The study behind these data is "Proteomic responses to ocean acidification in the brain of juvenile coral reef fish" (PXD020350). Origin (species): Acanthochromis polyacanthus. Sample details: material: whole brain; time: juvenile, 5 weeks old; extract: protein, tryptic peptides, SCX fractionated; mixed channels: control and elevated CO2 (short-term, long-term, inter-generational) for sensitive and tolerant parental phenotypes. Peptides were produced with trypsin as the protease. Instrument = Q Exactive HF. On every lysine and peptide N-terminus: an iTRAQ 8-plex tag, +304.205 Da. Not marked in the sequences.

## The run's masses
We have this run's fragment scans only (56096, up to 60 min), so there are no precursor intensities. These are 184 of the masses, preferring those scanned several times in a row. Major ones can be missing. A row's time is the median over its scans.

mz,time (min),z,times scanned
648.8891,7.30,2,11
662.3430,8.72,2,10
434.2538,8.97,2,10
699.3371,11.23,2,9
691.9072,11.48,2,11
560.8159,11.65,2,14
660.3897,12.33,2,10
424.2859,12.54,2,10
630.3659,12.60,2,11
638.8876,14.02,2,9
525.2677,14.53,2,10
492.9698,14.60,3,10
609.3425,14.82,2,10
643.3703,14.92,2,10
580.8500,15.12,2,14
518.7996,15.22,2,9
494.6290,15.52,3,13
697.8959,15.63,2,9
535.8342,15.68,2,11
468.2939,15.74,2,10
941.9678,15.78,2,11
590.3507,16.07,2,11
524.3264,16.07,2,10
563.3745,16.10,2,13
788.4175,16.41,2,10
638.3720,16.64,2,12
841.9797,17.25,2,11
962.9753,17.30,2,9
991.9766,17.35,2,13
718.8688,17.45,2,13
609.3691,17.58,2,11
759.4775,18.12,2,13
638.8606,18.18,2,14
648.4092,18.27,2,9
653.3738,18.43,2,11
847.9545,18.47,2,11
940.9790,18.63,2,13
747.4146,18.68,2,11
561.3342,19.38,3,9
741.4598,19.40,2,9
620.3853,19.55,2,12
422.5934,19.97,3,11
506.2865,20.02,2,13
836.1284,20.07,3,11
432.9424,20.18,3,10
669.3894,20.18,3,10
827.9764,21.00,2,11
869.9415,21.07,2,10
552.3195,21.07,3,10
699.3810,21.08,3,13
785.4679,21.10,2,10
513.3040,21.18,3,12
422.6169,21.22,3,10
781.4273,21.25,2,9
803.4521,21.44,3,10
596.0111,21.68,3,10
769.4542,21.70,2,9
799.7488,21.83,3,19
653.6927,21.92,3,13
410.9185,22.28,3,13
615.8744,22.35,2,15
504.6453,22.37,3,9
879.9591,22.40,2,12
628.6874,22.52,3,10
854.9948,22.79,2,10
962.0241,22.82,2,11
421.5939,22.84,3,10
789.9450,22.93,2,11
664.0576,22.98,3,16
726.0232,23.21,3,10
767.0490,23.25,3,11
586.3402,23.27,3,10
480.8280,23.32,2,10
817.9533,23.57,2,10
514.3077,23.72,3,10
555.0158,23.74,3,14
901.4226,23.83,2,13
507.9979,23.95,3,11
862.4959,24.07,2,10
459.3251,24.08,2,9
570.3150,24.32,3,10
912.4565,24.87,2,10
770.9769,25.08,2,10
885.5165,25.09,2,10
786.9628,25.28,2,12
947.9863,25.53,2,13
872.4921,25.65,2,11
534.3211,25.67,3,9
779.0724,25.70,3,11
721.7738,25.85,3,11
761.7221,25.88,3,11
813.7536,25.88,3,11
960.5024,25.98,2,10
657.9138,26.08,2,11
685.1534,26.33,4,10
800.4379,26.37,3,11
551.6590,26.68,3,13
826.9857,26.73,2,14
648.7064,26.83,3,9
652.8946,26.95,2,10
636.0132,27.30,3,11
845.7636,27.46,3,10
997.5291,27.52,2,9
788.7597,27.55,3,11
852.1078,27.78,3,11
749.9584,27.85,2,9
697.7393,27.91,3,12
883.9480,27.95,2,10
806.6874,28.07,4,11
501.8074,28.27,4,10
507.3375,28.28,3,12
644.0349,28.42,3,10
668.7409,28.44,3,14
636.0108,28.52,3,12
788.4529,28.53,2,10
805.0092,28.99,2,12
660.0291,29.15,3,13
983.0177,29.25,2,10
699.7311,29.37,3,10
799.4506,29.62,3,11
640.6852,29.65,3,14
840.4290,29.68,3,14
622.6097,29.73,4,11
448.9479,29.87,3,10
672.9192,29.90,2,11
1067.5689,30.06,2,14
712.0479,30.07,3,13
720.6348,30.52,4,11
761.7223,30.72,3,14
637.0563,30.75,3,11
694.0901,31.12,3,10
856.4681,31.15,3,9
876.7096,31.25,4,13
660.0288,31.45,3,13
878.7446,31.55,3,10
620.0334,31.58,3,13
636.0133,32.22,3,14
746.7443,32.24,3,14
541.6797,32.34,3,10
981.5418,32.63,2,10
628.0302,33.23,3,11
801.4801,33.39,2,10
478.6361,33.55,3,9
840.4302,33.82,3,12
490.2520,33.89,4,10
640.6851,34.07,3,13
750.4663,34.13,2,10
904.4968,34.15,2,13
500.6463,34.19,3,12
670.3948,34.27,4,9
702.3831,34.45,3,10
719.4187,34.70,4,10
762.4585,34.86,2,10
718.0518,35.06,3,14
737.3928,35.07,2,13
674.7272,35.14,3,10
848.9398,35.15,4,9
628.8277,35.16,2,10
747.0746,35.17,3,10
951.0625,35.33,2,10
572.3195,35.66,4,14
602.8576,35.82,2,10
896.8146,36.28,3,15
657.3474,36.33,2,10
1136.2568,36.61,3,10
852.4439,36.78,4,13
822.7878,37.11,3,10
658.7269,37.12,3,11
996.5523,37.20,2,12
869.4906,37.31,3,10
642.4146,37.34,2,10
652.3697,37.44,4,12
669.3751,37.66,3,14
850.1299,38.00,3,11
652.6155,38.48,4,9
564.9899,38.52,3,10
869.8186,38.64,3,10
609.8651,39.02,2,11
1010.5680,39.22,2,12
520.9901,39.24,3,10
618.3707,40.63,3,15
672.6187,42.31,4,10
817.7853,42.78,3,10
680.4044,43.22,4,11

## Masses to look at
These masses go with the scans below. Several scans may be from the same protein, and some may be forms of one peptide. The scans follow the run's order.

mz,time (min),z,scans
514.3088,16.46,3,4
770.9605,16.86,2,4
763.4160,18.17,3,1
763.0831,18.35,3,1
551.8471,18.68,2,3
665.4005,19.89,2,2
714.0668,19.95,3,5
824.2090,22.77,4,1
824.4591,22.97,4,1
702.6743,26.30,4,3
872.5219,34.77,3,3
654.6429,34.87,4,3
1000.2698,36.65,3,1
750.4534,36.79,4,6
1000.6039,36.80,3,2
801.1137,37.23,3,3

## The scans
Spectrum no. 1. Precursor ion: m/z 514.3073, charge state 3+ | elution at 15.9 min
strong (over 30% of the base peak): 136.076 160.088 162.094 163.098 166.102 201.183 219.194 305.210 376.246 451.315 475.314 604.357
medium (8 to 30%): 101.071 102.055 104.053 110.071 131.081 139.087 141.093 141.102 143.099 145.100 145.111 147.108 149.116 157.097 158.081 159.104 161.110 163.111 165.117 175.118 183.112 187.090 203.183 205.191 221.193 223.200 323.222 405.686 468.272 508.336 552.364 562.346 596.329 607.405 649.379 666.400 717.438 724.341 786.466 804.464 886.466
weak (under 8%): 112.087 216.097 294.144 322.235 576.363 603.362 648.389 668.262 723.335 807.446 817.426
ID: AVELSANTK
Confidence: secure, 99%
Assignments:
* 102.055 = imm E
* 305.210 = whole tag
* 376.246 = b1
* 451.315 = y1
* 475.314 = b2
* 552.364 = y2
* 576.363 = a3
* 604.357 = b3
* 648.389 = y3-H2O
* 649.379 = y3-NH3
* 666.400 = y3
* 717.438 = b4
* 786.466 = b5-H2O
* 804.464 = b5
* 807.446 = y5-NH3

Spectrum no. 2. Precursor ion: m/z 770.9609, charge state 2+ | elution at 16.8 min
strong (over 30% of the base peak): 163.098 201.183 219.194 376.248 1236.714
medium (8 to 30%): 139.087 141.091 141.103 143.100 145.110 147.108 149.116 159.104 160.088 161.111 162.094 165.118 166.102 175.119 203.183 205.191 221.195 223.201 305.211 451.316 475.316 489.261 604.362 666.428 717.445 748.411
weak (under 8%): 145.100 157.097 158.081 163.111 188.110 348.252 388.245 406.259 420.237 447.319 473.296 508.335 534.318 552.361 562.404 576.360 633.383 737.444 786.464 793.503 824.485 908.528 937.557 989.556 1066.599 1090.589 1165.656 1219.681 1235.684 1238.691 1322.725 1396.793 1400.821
Same neutral mass as scan 1, in a different charge state. Recurring here: that scan's b1, b2, b3, b4, y1 and y2.
ID: AVELSANTK
Confidence: secure, 99%
Assignments:
* 305.211 = whole tag
* 348.252 = a1
* 376.248 = b1
* 447.319 = a2
* 451.316 = y1
* 475.316 = b2
* 552.361 = y2
* 576.360 = a3
* 604.362 = b3
* 717.445 = b4
* 737.444 = y4
* 786.464 = b5-H2O
* 824.485 = y5
* 937.557 = y6
* 989.556 = b7
* 1066.599 = y7
* 1090.589 = b8
* 1165.656 = y8

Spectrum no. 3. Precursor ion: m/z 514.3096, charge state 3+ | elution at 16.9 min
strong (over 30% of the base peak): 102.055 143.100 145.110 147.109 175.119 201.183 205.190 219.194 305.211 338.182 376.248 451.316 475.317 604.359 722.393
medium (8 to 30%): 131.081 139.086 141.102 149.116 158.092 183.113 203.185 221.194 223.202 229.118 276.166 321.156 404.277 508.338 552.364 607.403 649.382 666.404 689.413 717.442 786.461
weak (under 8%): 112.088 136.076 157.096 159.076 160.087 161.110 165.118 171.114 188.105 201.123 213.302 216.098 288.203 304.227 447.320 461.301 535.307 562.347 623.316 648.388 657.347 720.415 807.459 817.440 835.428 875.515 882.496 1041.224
Same neutral mass as scan 2, in a different charge state and at about the same time. Recurring here: scan 2's b1, b2, b3, b4, y1 and y2.
ID: AVELSANTK
Confidence: secure, 99%
Assignments:
* 102.055 = imm E
* 305.211 = whole tag
* 376.248 = b1
* 447.320 = a2
* 451.316 = y1
* 475.317 = b2
* 552.364 = y2
* 604.359 = b3
* 649.382 = y3-NH3
* 666.404 = y3
* 717.442 = b4
* 720.415 = y4-NH3
* 786.461 = b5-H2O
* 875.515 = b6

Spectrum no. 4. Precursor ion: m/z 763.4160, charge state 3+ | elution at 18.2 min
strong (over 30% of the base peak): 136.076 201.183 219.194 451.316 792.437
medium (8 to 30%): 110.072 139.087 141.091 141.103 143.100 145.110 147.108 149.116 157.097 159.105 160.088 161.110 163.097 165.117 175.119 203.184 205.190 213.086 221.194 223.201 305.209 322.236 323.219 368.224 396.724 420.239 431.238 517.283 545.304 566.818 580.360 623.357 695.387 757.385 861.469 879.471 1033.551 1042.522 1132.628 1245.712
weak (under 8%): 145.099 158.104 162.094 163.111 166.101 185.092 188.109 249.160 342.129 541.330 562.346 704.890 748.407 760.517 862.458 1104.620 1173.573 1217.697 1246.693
ID: TSRPDTAVLYSPDEK picked at isotope +1
Confidence: secure, 99%
Assignments:
* 136.076 = imm Y
* 342.129 = internal PDE
* 396.724 = y4++
* 431.238 = b5++
* 451.316 = y1
* 517.283 = b7++
* 562.346 = y2-H2O
* 566.818 = b8++
* 580.360 = y2
* 623.357 = b9++
* 695.387 = y3
* 704.890 = b10++
* 748.407 = b11++
* 792.437 = y4
* 861.469 = b5
* 879.471 = y5
* 1033.551 = b7
* 1042.522 = y6
* 1132.628 = b8
* 1245.712 = b9

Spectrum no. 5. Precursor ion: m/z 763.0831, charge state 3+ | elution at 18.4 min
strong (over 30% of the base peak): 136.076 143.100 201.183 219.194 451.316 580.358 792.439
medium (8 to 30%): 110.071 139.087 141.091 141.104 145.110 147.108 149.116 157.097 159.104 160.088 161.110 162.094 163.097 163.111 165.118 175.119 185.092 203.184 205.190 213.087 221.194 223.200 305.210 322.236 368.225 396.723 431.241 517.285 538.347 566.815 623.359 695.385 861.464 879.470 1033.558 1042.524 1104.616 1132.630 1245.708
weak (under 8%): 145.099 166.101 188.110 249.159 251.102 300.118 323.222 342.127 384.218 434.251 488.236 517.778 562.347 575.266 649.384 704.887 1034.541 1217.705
ID: TSRPDTAVLYSPDEK
Confidence: secure, 99%
Assignments:
* 136.076 = imm Y
* 300.118 = internal SPD
* 305.210 = whole tag
* 342.127 = internal PDE
* 396.723 = y4++
* 431.241 = b5++
* 451.316 = y1
* 517.285 = b7++
* 562.347 = y2-H2O
* 566.815 = b8++
* 580.358 = y2
* 623.359 = b9++
* 649.384 = b3
* 695.385 = y3
* 704.887 = b10++
* 792.439 = y4
* 861.464 = b5
* 879.470 = y5
* 1033.558 = b7
* 1042.524 = y6
* 1132.630 = b8
* 1217.705 = a9
* 1245.708 = b9

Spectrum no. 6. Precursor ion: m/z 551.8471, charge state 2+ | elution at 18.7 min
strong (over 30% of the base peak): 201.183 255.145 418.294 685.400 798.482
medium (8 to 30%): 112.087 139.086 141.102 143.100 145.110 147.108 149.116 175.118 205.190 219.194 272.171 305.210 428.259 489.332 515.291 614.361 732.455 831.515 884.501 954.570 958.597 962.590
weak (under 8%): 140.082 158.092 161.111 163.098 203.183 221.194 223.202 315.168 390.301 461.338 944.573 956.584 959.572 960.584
ID: LAVSGVPR
Confidence: secure, 99%
Assignments:
* 112.087 = imm R-NH3
* 158.092 = y1-NH3
* 175.118 = y1
* 255.145 = y2-NH3
* 272.171 = y2
* 305.210 = whole tag
* 315.168 = internal AVSG
* 390.301 = a1
* 418.294 = b1
* 428.259 = y4
* 461.338 = a2
* 489.332 = b2
* 515.291 = y5
* 614.361 = y6
* 685.400 = y7
* 732.455 = b5
* 831.515 = b6

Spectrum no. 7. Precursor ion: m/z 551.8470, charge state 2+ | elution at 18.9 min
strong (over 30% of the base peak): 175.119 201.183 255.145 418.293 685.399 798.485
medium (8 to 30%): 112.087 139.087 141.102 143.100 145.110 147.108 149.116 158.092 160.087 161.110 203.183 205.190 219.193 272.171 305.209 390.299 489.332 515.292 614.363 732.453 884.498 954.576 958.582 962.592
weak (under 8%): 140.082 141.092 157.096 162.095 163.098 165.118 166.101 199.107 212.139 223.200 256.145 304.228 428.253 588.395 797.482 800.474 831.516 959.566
The same precursor as scan 6 and at about the same time. Recurring here: scan 6's b2, b5, b6, y1, y2, y5, y6 and y7.
ID: LAVSGVPR
Confidence: secure, 99%
Assignments:
* 112.087 = imm R-NH3
* 158.092 = y1-NH3
* 175.119 = y1
* 255.145 = y2-NH3
* 272.171 = y2
* 305.209 = whole tag
* 390.299 = a1
* 418.293 = b1
* 489.332 = b2
* 515.292 = y5
* 588.395 = b3
* 614.363 = y6
* 685.399 = y7
* 732.453 = b5
* 831.516 = b6

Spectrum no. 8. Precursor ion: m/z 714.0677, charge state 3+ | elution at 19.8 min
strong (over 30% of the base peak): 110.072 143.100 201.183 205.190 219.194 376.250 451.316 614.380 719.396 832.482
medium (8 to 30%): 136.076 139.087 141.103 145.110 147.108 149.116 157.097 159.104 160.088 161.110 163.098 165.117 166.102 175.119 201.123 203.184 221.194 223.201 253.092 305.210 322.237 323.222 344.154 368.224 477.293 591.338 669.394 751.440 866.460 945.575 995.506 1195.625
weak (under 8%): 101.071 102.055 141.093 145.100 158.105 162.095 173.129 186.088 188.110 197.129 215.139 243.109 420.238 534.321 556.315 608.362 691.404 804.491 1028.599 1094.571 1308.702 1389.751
ID: ATGGQIITVEDHYK
Confidence: secure, 99%
Assignments:
* 101.071 = imm Q
* 102.055 = imm E
* 110.072 = imm H
* 136.076 = imm Y
* 243.109 = internal GGQ
* 305.210 = whole tag
* 344.154 = internal TGGQ
* 376.250 = b1
* 451.316 = y1
* 477.293 = b2
* 534.321 = b3
* 591.338 = b4
* 614.380 = y2
* 691.404 = a5
* 719.396 = b5
* 751.440 = y3
* 804.491 = a6
* 832.482 = b6
* 866.460 = y4
* 945.575 = b7
* 995.506 = y5
* 1028.599 = b8-H2O
* 1094.571 = y6
* 1195.625 = y7
* 1308.702 = y8
* 1389.751 = b11

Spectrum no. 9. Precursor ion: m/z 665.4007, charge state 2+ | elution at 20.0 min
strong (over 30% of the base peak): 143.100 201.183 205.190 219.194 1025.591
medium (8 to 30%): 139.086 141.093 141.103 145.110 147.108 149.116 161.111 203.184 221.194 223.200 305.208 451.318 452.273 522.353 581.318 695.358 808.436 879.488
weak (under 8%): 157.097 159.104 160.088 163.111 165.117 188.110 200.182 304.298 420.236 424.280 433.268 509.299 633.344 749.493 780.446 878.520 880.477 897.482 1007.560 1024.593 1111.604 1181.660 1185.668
ID: FEAGVAK
Confidence: uncertain, 40%
Assignments:
* 424.280 = a1
* 451.318 = y1
* 452.273 = b1
* 522.353 = y2
* 581.318 = b2
* 749.493 = y5
* 808.436 = b5
* 878.520 = y6
* 879.488 = b6

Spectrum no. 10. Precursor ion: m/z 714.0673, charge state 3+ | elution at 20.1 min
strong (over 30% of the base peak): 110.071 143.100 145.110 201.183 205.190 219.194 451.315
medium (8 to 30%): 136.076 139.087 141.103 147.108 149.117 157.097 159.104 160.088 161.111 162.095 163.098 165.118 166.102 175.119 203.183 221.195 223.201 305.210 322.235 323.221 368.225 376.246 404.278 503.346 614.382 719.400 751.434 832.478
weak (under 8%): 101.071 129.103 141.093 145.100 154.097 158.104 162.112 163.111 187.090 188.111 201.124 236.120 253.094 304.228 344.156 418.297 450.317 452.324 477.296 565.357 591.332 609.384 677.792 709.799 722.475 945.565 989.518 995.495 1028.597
The same precursor as scan 8 and at about the same time. Shared peaks include scan 8's b4, b5, b6, b7, y1, y2, y3 and y5.
ID: ATGGQIITVEDHYK
Confidence: secure, 99%
Assignments:
* 101.071 = imm Q
* 110.071 = imm H
* 136.076 = imm Y
* 305.210 = whole tag
* 344.156 = internal TGGQ
* 376.246 = b1
* 451.315 = y1
* 477.296 = b2
* 591.332 = b4
* 614.382 = y2
* 719.400 = b5
* 751.434 = y3
* 832.478 = b6
* 945.565 = b7
* 995.495 = y5
* 1028.597 = b8-H2O

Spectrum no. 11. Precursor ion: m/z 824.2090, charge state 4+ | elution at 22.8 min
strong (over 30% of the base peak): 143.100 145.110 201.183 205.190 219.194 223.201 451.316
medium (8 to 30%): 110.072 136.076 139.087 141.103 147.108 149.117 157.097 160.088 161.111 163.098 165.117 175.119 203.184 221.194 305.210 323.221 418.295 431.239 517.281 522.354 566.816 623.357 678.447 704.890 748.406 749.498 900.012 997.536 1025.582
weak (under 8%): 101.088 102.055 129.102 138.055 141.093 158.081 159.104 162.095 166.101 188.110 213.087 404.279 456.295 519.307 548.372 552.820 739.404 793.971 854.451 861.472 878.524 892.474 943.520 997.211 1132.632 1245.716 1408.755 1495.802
Compared with scan 5, the neutral mass is about 1006.58 Da heavier. Shared peaks include scan 5's b5++, b7++, b8, b8++, b9, b9++, b10++ and y1. Shifted by that mass, divided by the ion's charge: scan 5's y4++ to 900.012 (y11++ here).
ID: TSRPDTAVLYSPDEKFEAGVAK
Confidence: secure, 99%
Assignments:
* 102.055 = imm E
* 136.076 = imm Y
* 305.210 = whole tag
* 431.239 = b5++
* 451.316 = y1
* 517.281 = b7++
* 522.354 = y2
* 566.816 = b8++
* 623.357 = b9++
* 678.447 = y4
* 704.890 = b10++
* 739.404 = b11-H2O++
* 748.406 = b11++
* 793.971 = y9++
* 854.451 = b13++
* 861.472 = b5
* 878.524 = y6
* 900.012 = y11++
* 943.520 = y12++
* 1025.582 = y7
* 1132.632 = b8
* 1245.716 = b9
* 1495.802 = b11

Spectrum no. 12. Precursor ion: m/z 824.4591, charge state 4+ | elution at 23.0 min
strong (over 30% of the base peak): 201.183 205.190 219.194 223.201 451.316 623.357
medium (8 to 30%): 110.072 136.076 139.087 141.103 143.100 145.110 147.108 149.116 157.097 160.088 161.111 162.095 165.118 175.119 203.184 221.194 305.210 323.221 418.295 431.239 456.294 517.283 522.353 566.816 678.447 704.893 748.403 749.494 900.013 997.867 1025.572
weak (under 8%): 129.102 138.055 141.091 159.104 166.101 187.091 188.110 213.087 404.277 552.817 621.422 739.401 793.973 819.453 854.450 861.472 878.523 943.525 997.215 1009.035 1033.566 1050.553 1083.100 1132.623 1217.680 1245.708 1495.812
ID: TSRPDTAVLYSPDEKFEAGVAK picked at isotope +1
Confidence: secure, 99%
Assignments:
* 136.076 = imm Y
* 305.210 = whole tag
* 431.239 = b5++
* 451.316 = y1
* 517.283 = b7++
* 522.353 = y2
* 566.816 = b8++
* 621.422 = y3
* 623.357 = b9++
* 678.447 = y4
* 704.893 = b10++
* 739.401 = b11-H2O++
* 748.403 = b11++
* 749.494 = y5
* 793.973 = y9++
* 854.450 = b13++
* 861.472 = b5
* 878.523 = y6
* 900.013 = y11++
* 943.525 = y12++
* 1033.566 = b7
* 1132.623 = b8
* 1245.708 = b9
* 1495.812 = b11

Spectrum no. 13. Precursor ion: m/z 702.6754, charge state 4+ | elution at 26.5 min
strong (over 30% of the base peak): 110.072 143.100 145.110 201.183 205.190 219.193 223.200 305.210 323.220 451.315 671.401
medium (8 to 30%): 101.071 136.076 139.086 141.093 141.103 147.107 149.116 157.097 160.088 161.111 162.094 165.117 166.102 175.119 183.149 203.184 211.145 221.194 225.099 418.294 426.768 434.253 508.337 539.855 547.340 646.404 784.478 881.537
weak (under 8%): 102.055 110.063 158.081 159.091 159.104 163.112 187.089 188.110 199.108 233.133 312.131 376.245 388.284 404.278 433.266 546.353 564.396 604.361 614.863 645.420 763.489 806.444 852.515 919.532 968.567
ID: no peptide assigned

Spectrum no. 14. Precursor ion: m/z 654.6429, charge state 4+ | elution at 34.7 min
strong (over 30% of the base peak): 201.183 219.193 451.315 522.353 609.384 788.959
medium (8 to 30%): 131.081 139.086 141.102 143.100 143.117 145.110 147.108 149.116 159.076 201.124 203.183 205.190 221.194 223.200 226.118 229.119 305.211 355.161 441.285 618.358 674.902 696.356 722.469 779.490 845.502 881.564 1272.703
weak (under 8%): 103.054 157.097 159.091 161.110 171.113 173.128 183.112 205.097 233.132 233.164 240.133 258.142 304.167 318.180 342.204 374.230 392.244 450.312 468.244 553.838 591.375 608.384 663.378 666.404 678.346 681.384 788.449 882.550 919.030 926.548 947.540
ID: SGKPQELLDLFGISAK
Confidence: secure, 99%
Assignments:
* 131.081 = internal SA-CO
* 143.117 = internal GI-CO
* 159.076 = internal SA
* 171.113 = internal GI
* 173.128 = internal IS-CO
* 183.112 = internal IS-H2O
* 201.124 = internal IS
* 205.097 = internal FG
* 226.118 = internal PQ
* 229.119 = internal LD
* 240.133 = internal GIS-H2O
* 258.142 = internal GIS
* 305.211 = whole tag
* 318.180 = internal LFG
* 355.161 = internal PQE
* 392.244 = b1
* 441.285 = b3++
* 451.315 = y1
* 468.244 = internal PQEL
* 522.353 = y2
* 553.838 = b5++
* 591.375 = y3-H2O
* 609.384 = y3
* 618.358 = b6++
* 674.902 = b7++
* 696.356 = internal PQELLD
* 722.469 = y4
* 779.490 = y5
* 788.959 = b9++
* 845.502 = b10++
* 881.564 = b3
* 919.030 = b11++
* 926.548 = y6
* 947.540 = b12++

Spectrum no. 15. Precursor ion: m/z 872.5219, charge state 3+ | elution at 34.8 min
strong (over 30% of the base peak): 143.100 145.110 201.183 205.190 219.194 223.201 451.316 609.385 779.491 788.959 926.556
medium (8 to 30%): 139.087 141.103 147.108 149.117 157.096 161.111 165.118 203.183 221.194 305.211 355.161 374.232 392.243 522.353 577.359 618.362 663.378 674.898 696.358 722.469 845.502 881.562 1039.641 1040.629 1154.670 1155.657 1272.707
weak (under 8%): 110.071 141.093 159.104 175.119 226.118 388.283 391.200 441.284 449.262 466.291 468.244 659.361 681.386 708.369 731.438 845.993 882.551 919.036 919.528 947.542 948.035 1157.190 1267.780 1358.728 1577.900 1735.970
The same neutral mass as scan 14, at another charge and at about the same time. Shared peaks include that scan's b11++, b12++, y1, y2, y3, y4, y5 and y6.
ID: SGKPQELLDLFGISAK
Confidence: secure, 99%
Assignments:
* 305.211 = whole tag
* 355.161 = internal PQE
* 392.243 = b1
* 441.284 = b3++
* 449.262 = b2
* 451.316 = y1
* 468.244 = internal PQEL
* 522.353 = y2
* 609.385 = y3
* 618.362 = b6++
* 674.898 = b7++
* 696.358 = internal PQELLD
* 722.469 = y4
* 731.438 = b8++
* 779.491 = y5
* 788.959 = b9++
* 845.502 = b10++
* 881.562 = b3
* 919.036 = b11++
* 926.556 = y6
* 947.542 = b12++
* 1039.641 = y7
* 1154.670 = y8

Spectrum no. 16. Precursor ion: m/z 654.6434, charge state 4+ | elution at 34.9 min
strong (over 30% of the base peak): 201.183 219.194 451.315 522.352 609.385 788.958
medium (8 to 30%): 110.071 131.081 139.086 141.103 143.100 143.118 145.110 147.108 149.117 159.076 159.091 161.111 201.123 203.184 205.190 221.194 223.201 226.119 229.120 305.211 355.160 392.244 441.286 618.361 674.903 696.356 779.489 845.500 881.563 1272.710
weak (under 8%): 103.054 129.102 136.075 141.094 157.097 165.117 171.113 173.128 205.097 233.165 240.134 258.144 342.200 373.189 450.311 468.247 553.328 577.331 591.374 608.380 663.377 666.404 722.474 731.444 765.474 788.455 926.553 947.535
The same neutral mass as scan 15, in a different charge state and at about the same time. The peaks in common include that scan's b9++, b10++, y1, y2, y3, y4, y5 and y6.
ID: SGKPQELLDLFGISAK
Confidence: secure, 99%
Assignments:
* 131.081 = internal SA-CO
* 143.118 = internal GI-CO
* 159.076 = internal SA
* 171.113 = internal GI
* 173.128 = internal IS-CO
* 201.123 = internal IS
* 205.097 = internal FG
* 226.119 = internal PQ
* 229.120 = internal LD
* 240.134 = internal GIS-H2O
* 258.144 = internal GIS
* 305.211 = whole tag
* 342.200 = internal LLD
* 355.160 = internal PQE
* 392.244 = b1
* 441.286 = b3++
* 451.315 = y1
* 468.247 = internal PQEL
* 522.352 = y2
* 591.374 = y3-H2O
* 609.385 = y3
* 618.361 = b6++
* 674.903 = b7++
* 696.356 = internal PQELLD
* 722.474 = y4
* 731.444 = b8++
* 779.489 = y5
* 788.958 = b9++
* 845.500 = b10++
* 881.563 = b3
* 926.553 = y6

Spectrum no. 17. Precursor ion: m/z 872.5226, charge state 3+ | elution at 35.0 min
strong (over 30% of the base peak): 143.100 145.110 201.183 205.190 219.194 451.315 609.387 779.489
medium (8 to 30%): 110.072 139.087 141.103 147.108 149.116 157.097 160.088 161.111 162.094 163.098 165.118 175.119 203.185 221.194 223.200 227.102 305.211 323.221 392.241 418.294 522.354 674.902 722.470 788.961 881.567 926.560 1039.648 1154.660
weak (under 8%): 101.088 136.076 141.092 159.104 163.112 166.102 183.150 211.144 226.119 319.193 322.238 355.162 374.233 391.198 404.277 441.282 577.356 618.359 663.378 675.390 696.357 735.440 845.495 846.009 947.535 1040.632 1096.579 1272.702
The same neutral mass as scan 16, at another charge and at about the same time. Recurring here: scan 16's b9++, b10++, y1, y2, y3, y4, y5 and y6.
ID: SGKPQELLDLFGISAK
Confidence: secure, 99%
Assignments:
* 305.211 = whole tag
* 355.162 = internal PQE
* 392.241 = b1
* 441.282 = b3++
* 451.315 = y1
* 522.354 = y2
* 609.387 = y3
* 618.359 = b6++
* 674.902 = b7++
* 696.357 = internal PQELLD
* 722.470 = y4
* 779.489 = y5
* 788.961 = b9++
* 845.495 = b10++
* 881.567 = b3
* 926.560 = y6
* 947.535 = b12++
* 1039.648 = y7
* 1154.660 = y8

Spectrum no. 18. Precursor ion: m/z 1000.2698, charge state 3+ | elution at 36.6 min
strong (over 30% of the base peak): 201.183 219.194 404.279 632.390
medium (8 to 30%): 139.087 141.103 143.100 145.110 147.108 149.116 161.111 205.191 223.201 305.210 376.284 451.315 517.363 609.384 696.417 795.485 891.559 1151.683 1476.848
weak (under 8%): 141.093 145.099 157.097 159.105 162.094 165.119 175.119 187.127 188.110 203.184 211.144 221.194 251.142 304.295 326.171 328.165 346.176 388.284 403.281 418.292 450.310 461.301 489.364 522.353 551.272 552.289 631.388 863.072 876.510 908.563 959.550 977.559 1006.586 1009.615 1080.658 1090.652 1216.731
ID: VIDPFTIKPLDAATIVSSAK
Confidence: secure, 99%
Assignments:
* 211.144 = internal PL
* 305.210 = whole tag
* 326.171 = internal IDP
* 328.165 = internal PFT-H2O
* 346.176 = internal PFT
* 376.284 = a1
* 404.279 = b1
* 451.315 = y1
* 489.364 = a2
* 517.363 = b2
* 522.353 = y2
* 609.384 = y3
* 632.390 = b3
* 696.417 = y4
* 795.485 = y5
* 876.510 = b5
* 891.559 = internal PFTIK
* 908.563 = y6
* 959.550 = b6-H2O
* 977.559 = b6
* 1009.615 = y7
* 1080.658 = y8
* 1151.683 = y9
* 1476.848 = y12

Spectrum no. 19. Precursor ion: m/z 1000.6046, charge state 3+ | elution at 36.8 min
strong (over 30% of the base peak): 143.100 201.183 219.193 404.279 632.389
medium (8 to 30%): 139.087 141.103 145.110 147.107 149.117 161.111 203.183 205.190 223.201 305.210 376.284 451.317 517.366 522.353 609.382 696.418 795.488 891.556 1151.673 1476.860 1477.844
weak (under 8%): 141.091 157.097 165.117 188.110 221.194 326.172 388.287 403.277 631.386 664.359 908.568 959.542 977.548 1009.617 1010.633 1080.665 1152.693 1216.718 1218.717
ID: VIDPFTIKPLDAATIVSSAK picked at isotope +1
Confidence: secure, 99%
Assignments:
* 305.210 = whole tag
* 326.172 = internal IDP
* 376.284 = a1
* 404.279 = b1
* 451.317 = y1
* 517.366 = b2
* 522.353 = y2
* 609.382 = y3
* 632.389 = b3
* 696.418 = y4
* 795.488 = y5
* 891.556 = y6-NH3
* 908.568 = y6
* 959.542 = b6-H2O
* 977.548 = b6
* 1009.617 = y7
* 1080.665 = y8
* 1151.673 = y9
* 1476.860 = y12

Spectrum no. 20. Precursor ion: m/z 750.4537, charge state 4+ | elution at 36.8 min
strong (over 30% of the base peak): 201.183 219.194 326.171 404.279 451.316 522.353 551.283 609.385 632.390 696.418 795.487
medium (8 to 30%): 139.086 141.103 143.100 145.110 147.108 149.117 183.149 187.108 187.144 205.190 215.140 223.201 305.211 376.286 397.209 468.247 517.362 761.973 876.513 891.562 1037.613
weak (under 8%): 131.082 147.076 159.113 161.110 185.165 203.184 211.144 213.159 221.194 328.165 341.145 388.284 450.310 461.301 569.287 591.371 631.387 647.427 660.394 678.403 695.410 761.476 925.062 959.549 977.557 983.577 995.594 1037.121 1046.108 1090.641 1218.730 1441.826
The same neutral mass as scan 18, at another charge and at about the same time. Recurring here: that scan's b3, b5, b6, y1, y2, y3, y4 and y5.
ID: VIDPFTIKPLDAATIVSSAK
Confidence: secure, 99%
Assignments:
* 159.113 = internal VS-CO
* 183.149 = internal PL-CO
* 185.165 = internal IV-CO
* 187.108 = internal VS
* 187.144 = internal TI-CO
* 211.144 = internal PL
* 213.159 = internal IV
* 215.140 = internal TI
* 305.211 = whole tag
* 326.171 = internal IDP
* 376.286 = a1
* 397.209 = internal PLDA
* 404.279 = b1
* 451.316 = y1
* 468.247 = internal PLDAA
* 517.362 = b2
* 522.353 = y2
* 569.287 = internal PLDAAT
* 591.371 = y3-H2O
* 609.385 = y3
* 632.390 = b3
* 678.403 = y4-H2O
* 696.418 = y4
* 761.973 = b8++
* 795.487 = y5
* 876.513 = b5
* 891.562 = internal PFTIK
* 959.549 = b6-H2O
* 977.557 = b6
* 995.594 = b13++
* 1046.108 = b14++
* 1090.641 = b7

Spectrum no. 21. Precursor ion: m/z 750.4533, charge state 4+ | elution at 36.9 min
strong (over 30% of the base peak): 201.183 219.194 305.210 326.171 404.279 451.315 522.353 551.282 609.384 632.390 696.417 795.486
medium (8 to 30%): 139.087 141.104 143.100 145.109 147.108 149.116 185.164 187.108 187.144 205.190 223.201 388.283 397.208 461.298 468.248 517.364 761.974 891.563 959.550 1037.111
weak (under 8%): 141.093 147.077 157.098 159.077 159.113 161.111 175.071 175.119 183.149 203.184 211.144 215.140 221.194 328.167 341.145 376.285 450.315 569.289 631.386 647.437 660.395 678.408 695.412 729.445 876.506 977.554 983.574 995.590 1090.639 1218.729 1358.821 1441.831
The same precursor as scan 20 and at about the same time. Recurring here: that scan's b7, b8++, b13++, y1, y2, y3, y4 and y5.
ID: VIDPFTIKPLDAATIVSSAK
Confidence: secure, 99%
Assignments:
* 147.077 = internal SS-CO
* 159.077 = internal SA
* 159.113 = internal VS-CO
* 175.071 = internal SS
* 183.149 = internal PL-CO
* 187.108 = internal VS
* 187.144 = internal TI-CO
* 211.144 = internal PL
* 215.140 = internal TI
* 305.210 = whole tag
* 326.171 = internal IDP
* 376.285 = a1
* 397.208 = internal PLDA
* 404.279 = b1
* 451.315 = y1
* 517.364 = b2
* 522.353 = y2
* 569.289 = internal PLDAAT
* 609.384 = y3
* 632.390 = b3
* 647.437 = internal TIK
* 678.408 = y4-H2O
* 696.417 = y4
* 729.445 = b4
* 761.974 = b8++
* 795.486 = y5
* 876.506 = b5
* 959.550 = b6-H2O
* 977.554 = b6
* 995.590 = b13++
* 1037.111 = b14-H2O++
* 1090.639 = b7

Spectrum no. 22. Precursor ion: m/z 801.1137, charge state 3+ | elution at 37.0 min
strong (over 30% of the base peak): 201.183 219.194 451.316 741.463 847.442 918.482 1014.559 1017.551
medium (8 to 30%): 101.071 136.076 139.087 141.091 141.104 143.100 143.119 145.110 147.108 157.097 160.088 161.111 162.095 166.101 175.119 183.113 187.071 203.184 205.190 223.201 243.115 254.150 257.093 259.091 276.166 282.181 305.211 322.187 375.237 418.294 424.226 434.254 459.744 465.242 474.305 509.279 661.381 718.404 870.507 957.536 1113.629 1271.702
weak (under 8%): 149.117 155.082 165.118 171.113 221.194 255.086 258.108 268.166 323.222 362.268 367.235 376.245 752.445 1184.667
ID: EGGLGEAVLSAVGSEPGIVVTR
Confidence: secure, 99%
Assignments:
* 143.119 = internal GL-CO
* 155.082 = internal PG
* 157.097 = internal VG
* 171.113 = internal GL
* 175.119 = y1
* 187.071 = internal GE
* 258.108 = internal GEA
* 268.166 = internal PGI
* 276.166 = y2
* 305.211 = whole tag
* 367.235 = internal PGIV
* 375.237 = y3
* 434.254 = b1
* 474.305 = y4
* 661.381 = b4
* 718.404 = b5
* 741.463 = y7
* 847.442 = b6
* 870.507 = y8
* 918.482 = b7
* 957.536 = y9
* 1014.559 = y10
* 1017.551 = b8
* 1113.629 = y11
* 1184.667 = y12
* 1271.702 = y13

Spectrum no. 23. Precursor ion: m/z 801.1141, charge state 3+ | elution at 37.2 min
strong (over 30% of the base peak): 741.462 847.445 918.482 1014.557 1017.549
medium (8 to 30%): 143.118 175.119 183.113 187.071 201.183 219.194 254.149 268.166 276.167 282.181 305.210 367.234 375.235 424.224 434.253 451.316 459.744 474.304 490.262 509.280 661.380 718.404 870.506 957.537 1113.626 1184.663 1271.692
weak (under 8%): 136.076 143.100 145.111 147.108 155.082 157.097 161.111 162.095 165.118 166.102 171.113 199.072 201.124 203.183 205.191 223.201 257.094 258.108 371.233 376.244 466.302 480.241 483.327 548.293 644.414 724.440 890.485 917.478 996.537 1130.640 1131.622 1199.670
Same precursor as scan 22 and at about the same time. Recurring here: scan 22's y4, y7, y8, y9, y10, y11, y12 and y13.
ID: EGGLGEAVLSAVGSEPGIVVTR
Confidence: secure, 99%
Assignments:
* 143.118 = internal GL-CO
* 155.082 = internal PG
* 157.097 = internal VG
* 171.113 = internal GL
* 175.119 = y1
* 183.113 = internal LS-H2O
* 187.071 = internal GE
* 201.124 = internal LS
* 258.108 = internal GEA
* 268.166 = internal PGI
* 276.167 = y2
* 305.210 = whole tag
* 367.234 = internal PGIV
* 371.233 = y7++
* 375.235 = y3
* 434.253 = b1
* 466.302 = internal PGIVV
* 474.304 = y4
* 548.293 = b3
* 644.414 = y6
* 661.380 = b4
* 718.404 = b5
* 724.440 = y7-NH3
* 741.462 = y7
* 847.445 = b6
* 870.506 = y8
* 890.485 = a7
* 918.482 = b7
* 957.537 = y9
* 996.537 = y10-H2O
* 1014.557 = y10
* 1017.549 = b8
* 1113.626 = y11
* 1130.640 = b9
* 1184.663 = y12
* 1199.670 = b10-H2O
* 1271.692 = y13

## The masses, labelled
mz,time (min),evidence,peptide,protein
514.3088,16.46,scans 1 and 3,AVELSANTK,Transketolase (A0A3Q1FBG6)
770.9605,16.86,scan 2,AVELSANTK,Transketolase (A0A3Q1FBG6)
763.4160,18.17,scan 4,TSRPDTAVLYSPDEK picked at isotope +1,Transketolase (A0A3Q1FBG6)
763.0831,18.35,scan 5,TSRPDTAVLYSPDEK,Transketolase (A0A3Q1FBG6)
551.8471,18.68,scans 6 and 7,LAVSGVPR,Transketolase (A0A3Q1FBG6)
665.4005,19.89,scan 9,FEAGVAK (only a guess),"Transketolase (A0A3Q1FBG6), if the peptide is right"
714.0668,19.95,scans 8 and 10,ATGGQIITVEDHYK,Transketolase (A0A3Q1FBG6)
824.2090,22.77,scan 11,TSRPDTAVLYSPDEKFEAGVAK,Transketolase (A0A3Q1FBG6)
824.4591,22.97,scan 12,TSRPDTAVLYSPDEKFEAGVAK picked at isotope +1,Transketolase (A0A3Q1FBG6)
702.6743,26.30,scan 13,unknown,-
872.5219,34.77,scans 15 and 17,SGKPQELLDLFGISAK,Transketolase (A0A3Q1FBG6)
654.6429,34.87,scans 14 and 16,SGKPQELLDLFGISAK,Transketolase (A0A3Q1FBG6)
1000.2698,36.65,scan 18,VIDPFTIKPLDAATIVSSAK,Transketolase (A0A3Q1FBG6)
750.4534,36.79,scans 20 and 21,VIDPFTIKPLDAATIVSSAK,Transketolase (A0A3Q1FBG6)
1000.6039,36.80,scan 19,VIDPFTIKPLDAATIVSSAK picked at isotope +1,Transketolase (A0A3Q1FBG6)
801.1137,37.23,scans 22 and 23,EGGLGEAVLSAVGSEPGIVVTR,Transketolase (A0A3Q1FBG6)

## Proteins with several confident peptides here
- Scans 1, 2, 3, 4, 5, 6, 7, 8, 10, 11, 12, 14, 15, 16, 17, 18, 19, 20, 21, 22 and 23: 8 peptides of Transketolase (A0A3Q1FBG6). These scans cover residues 461-469, 476-497 and 535-614 of its 626 residues. Scan 9 may belong here too.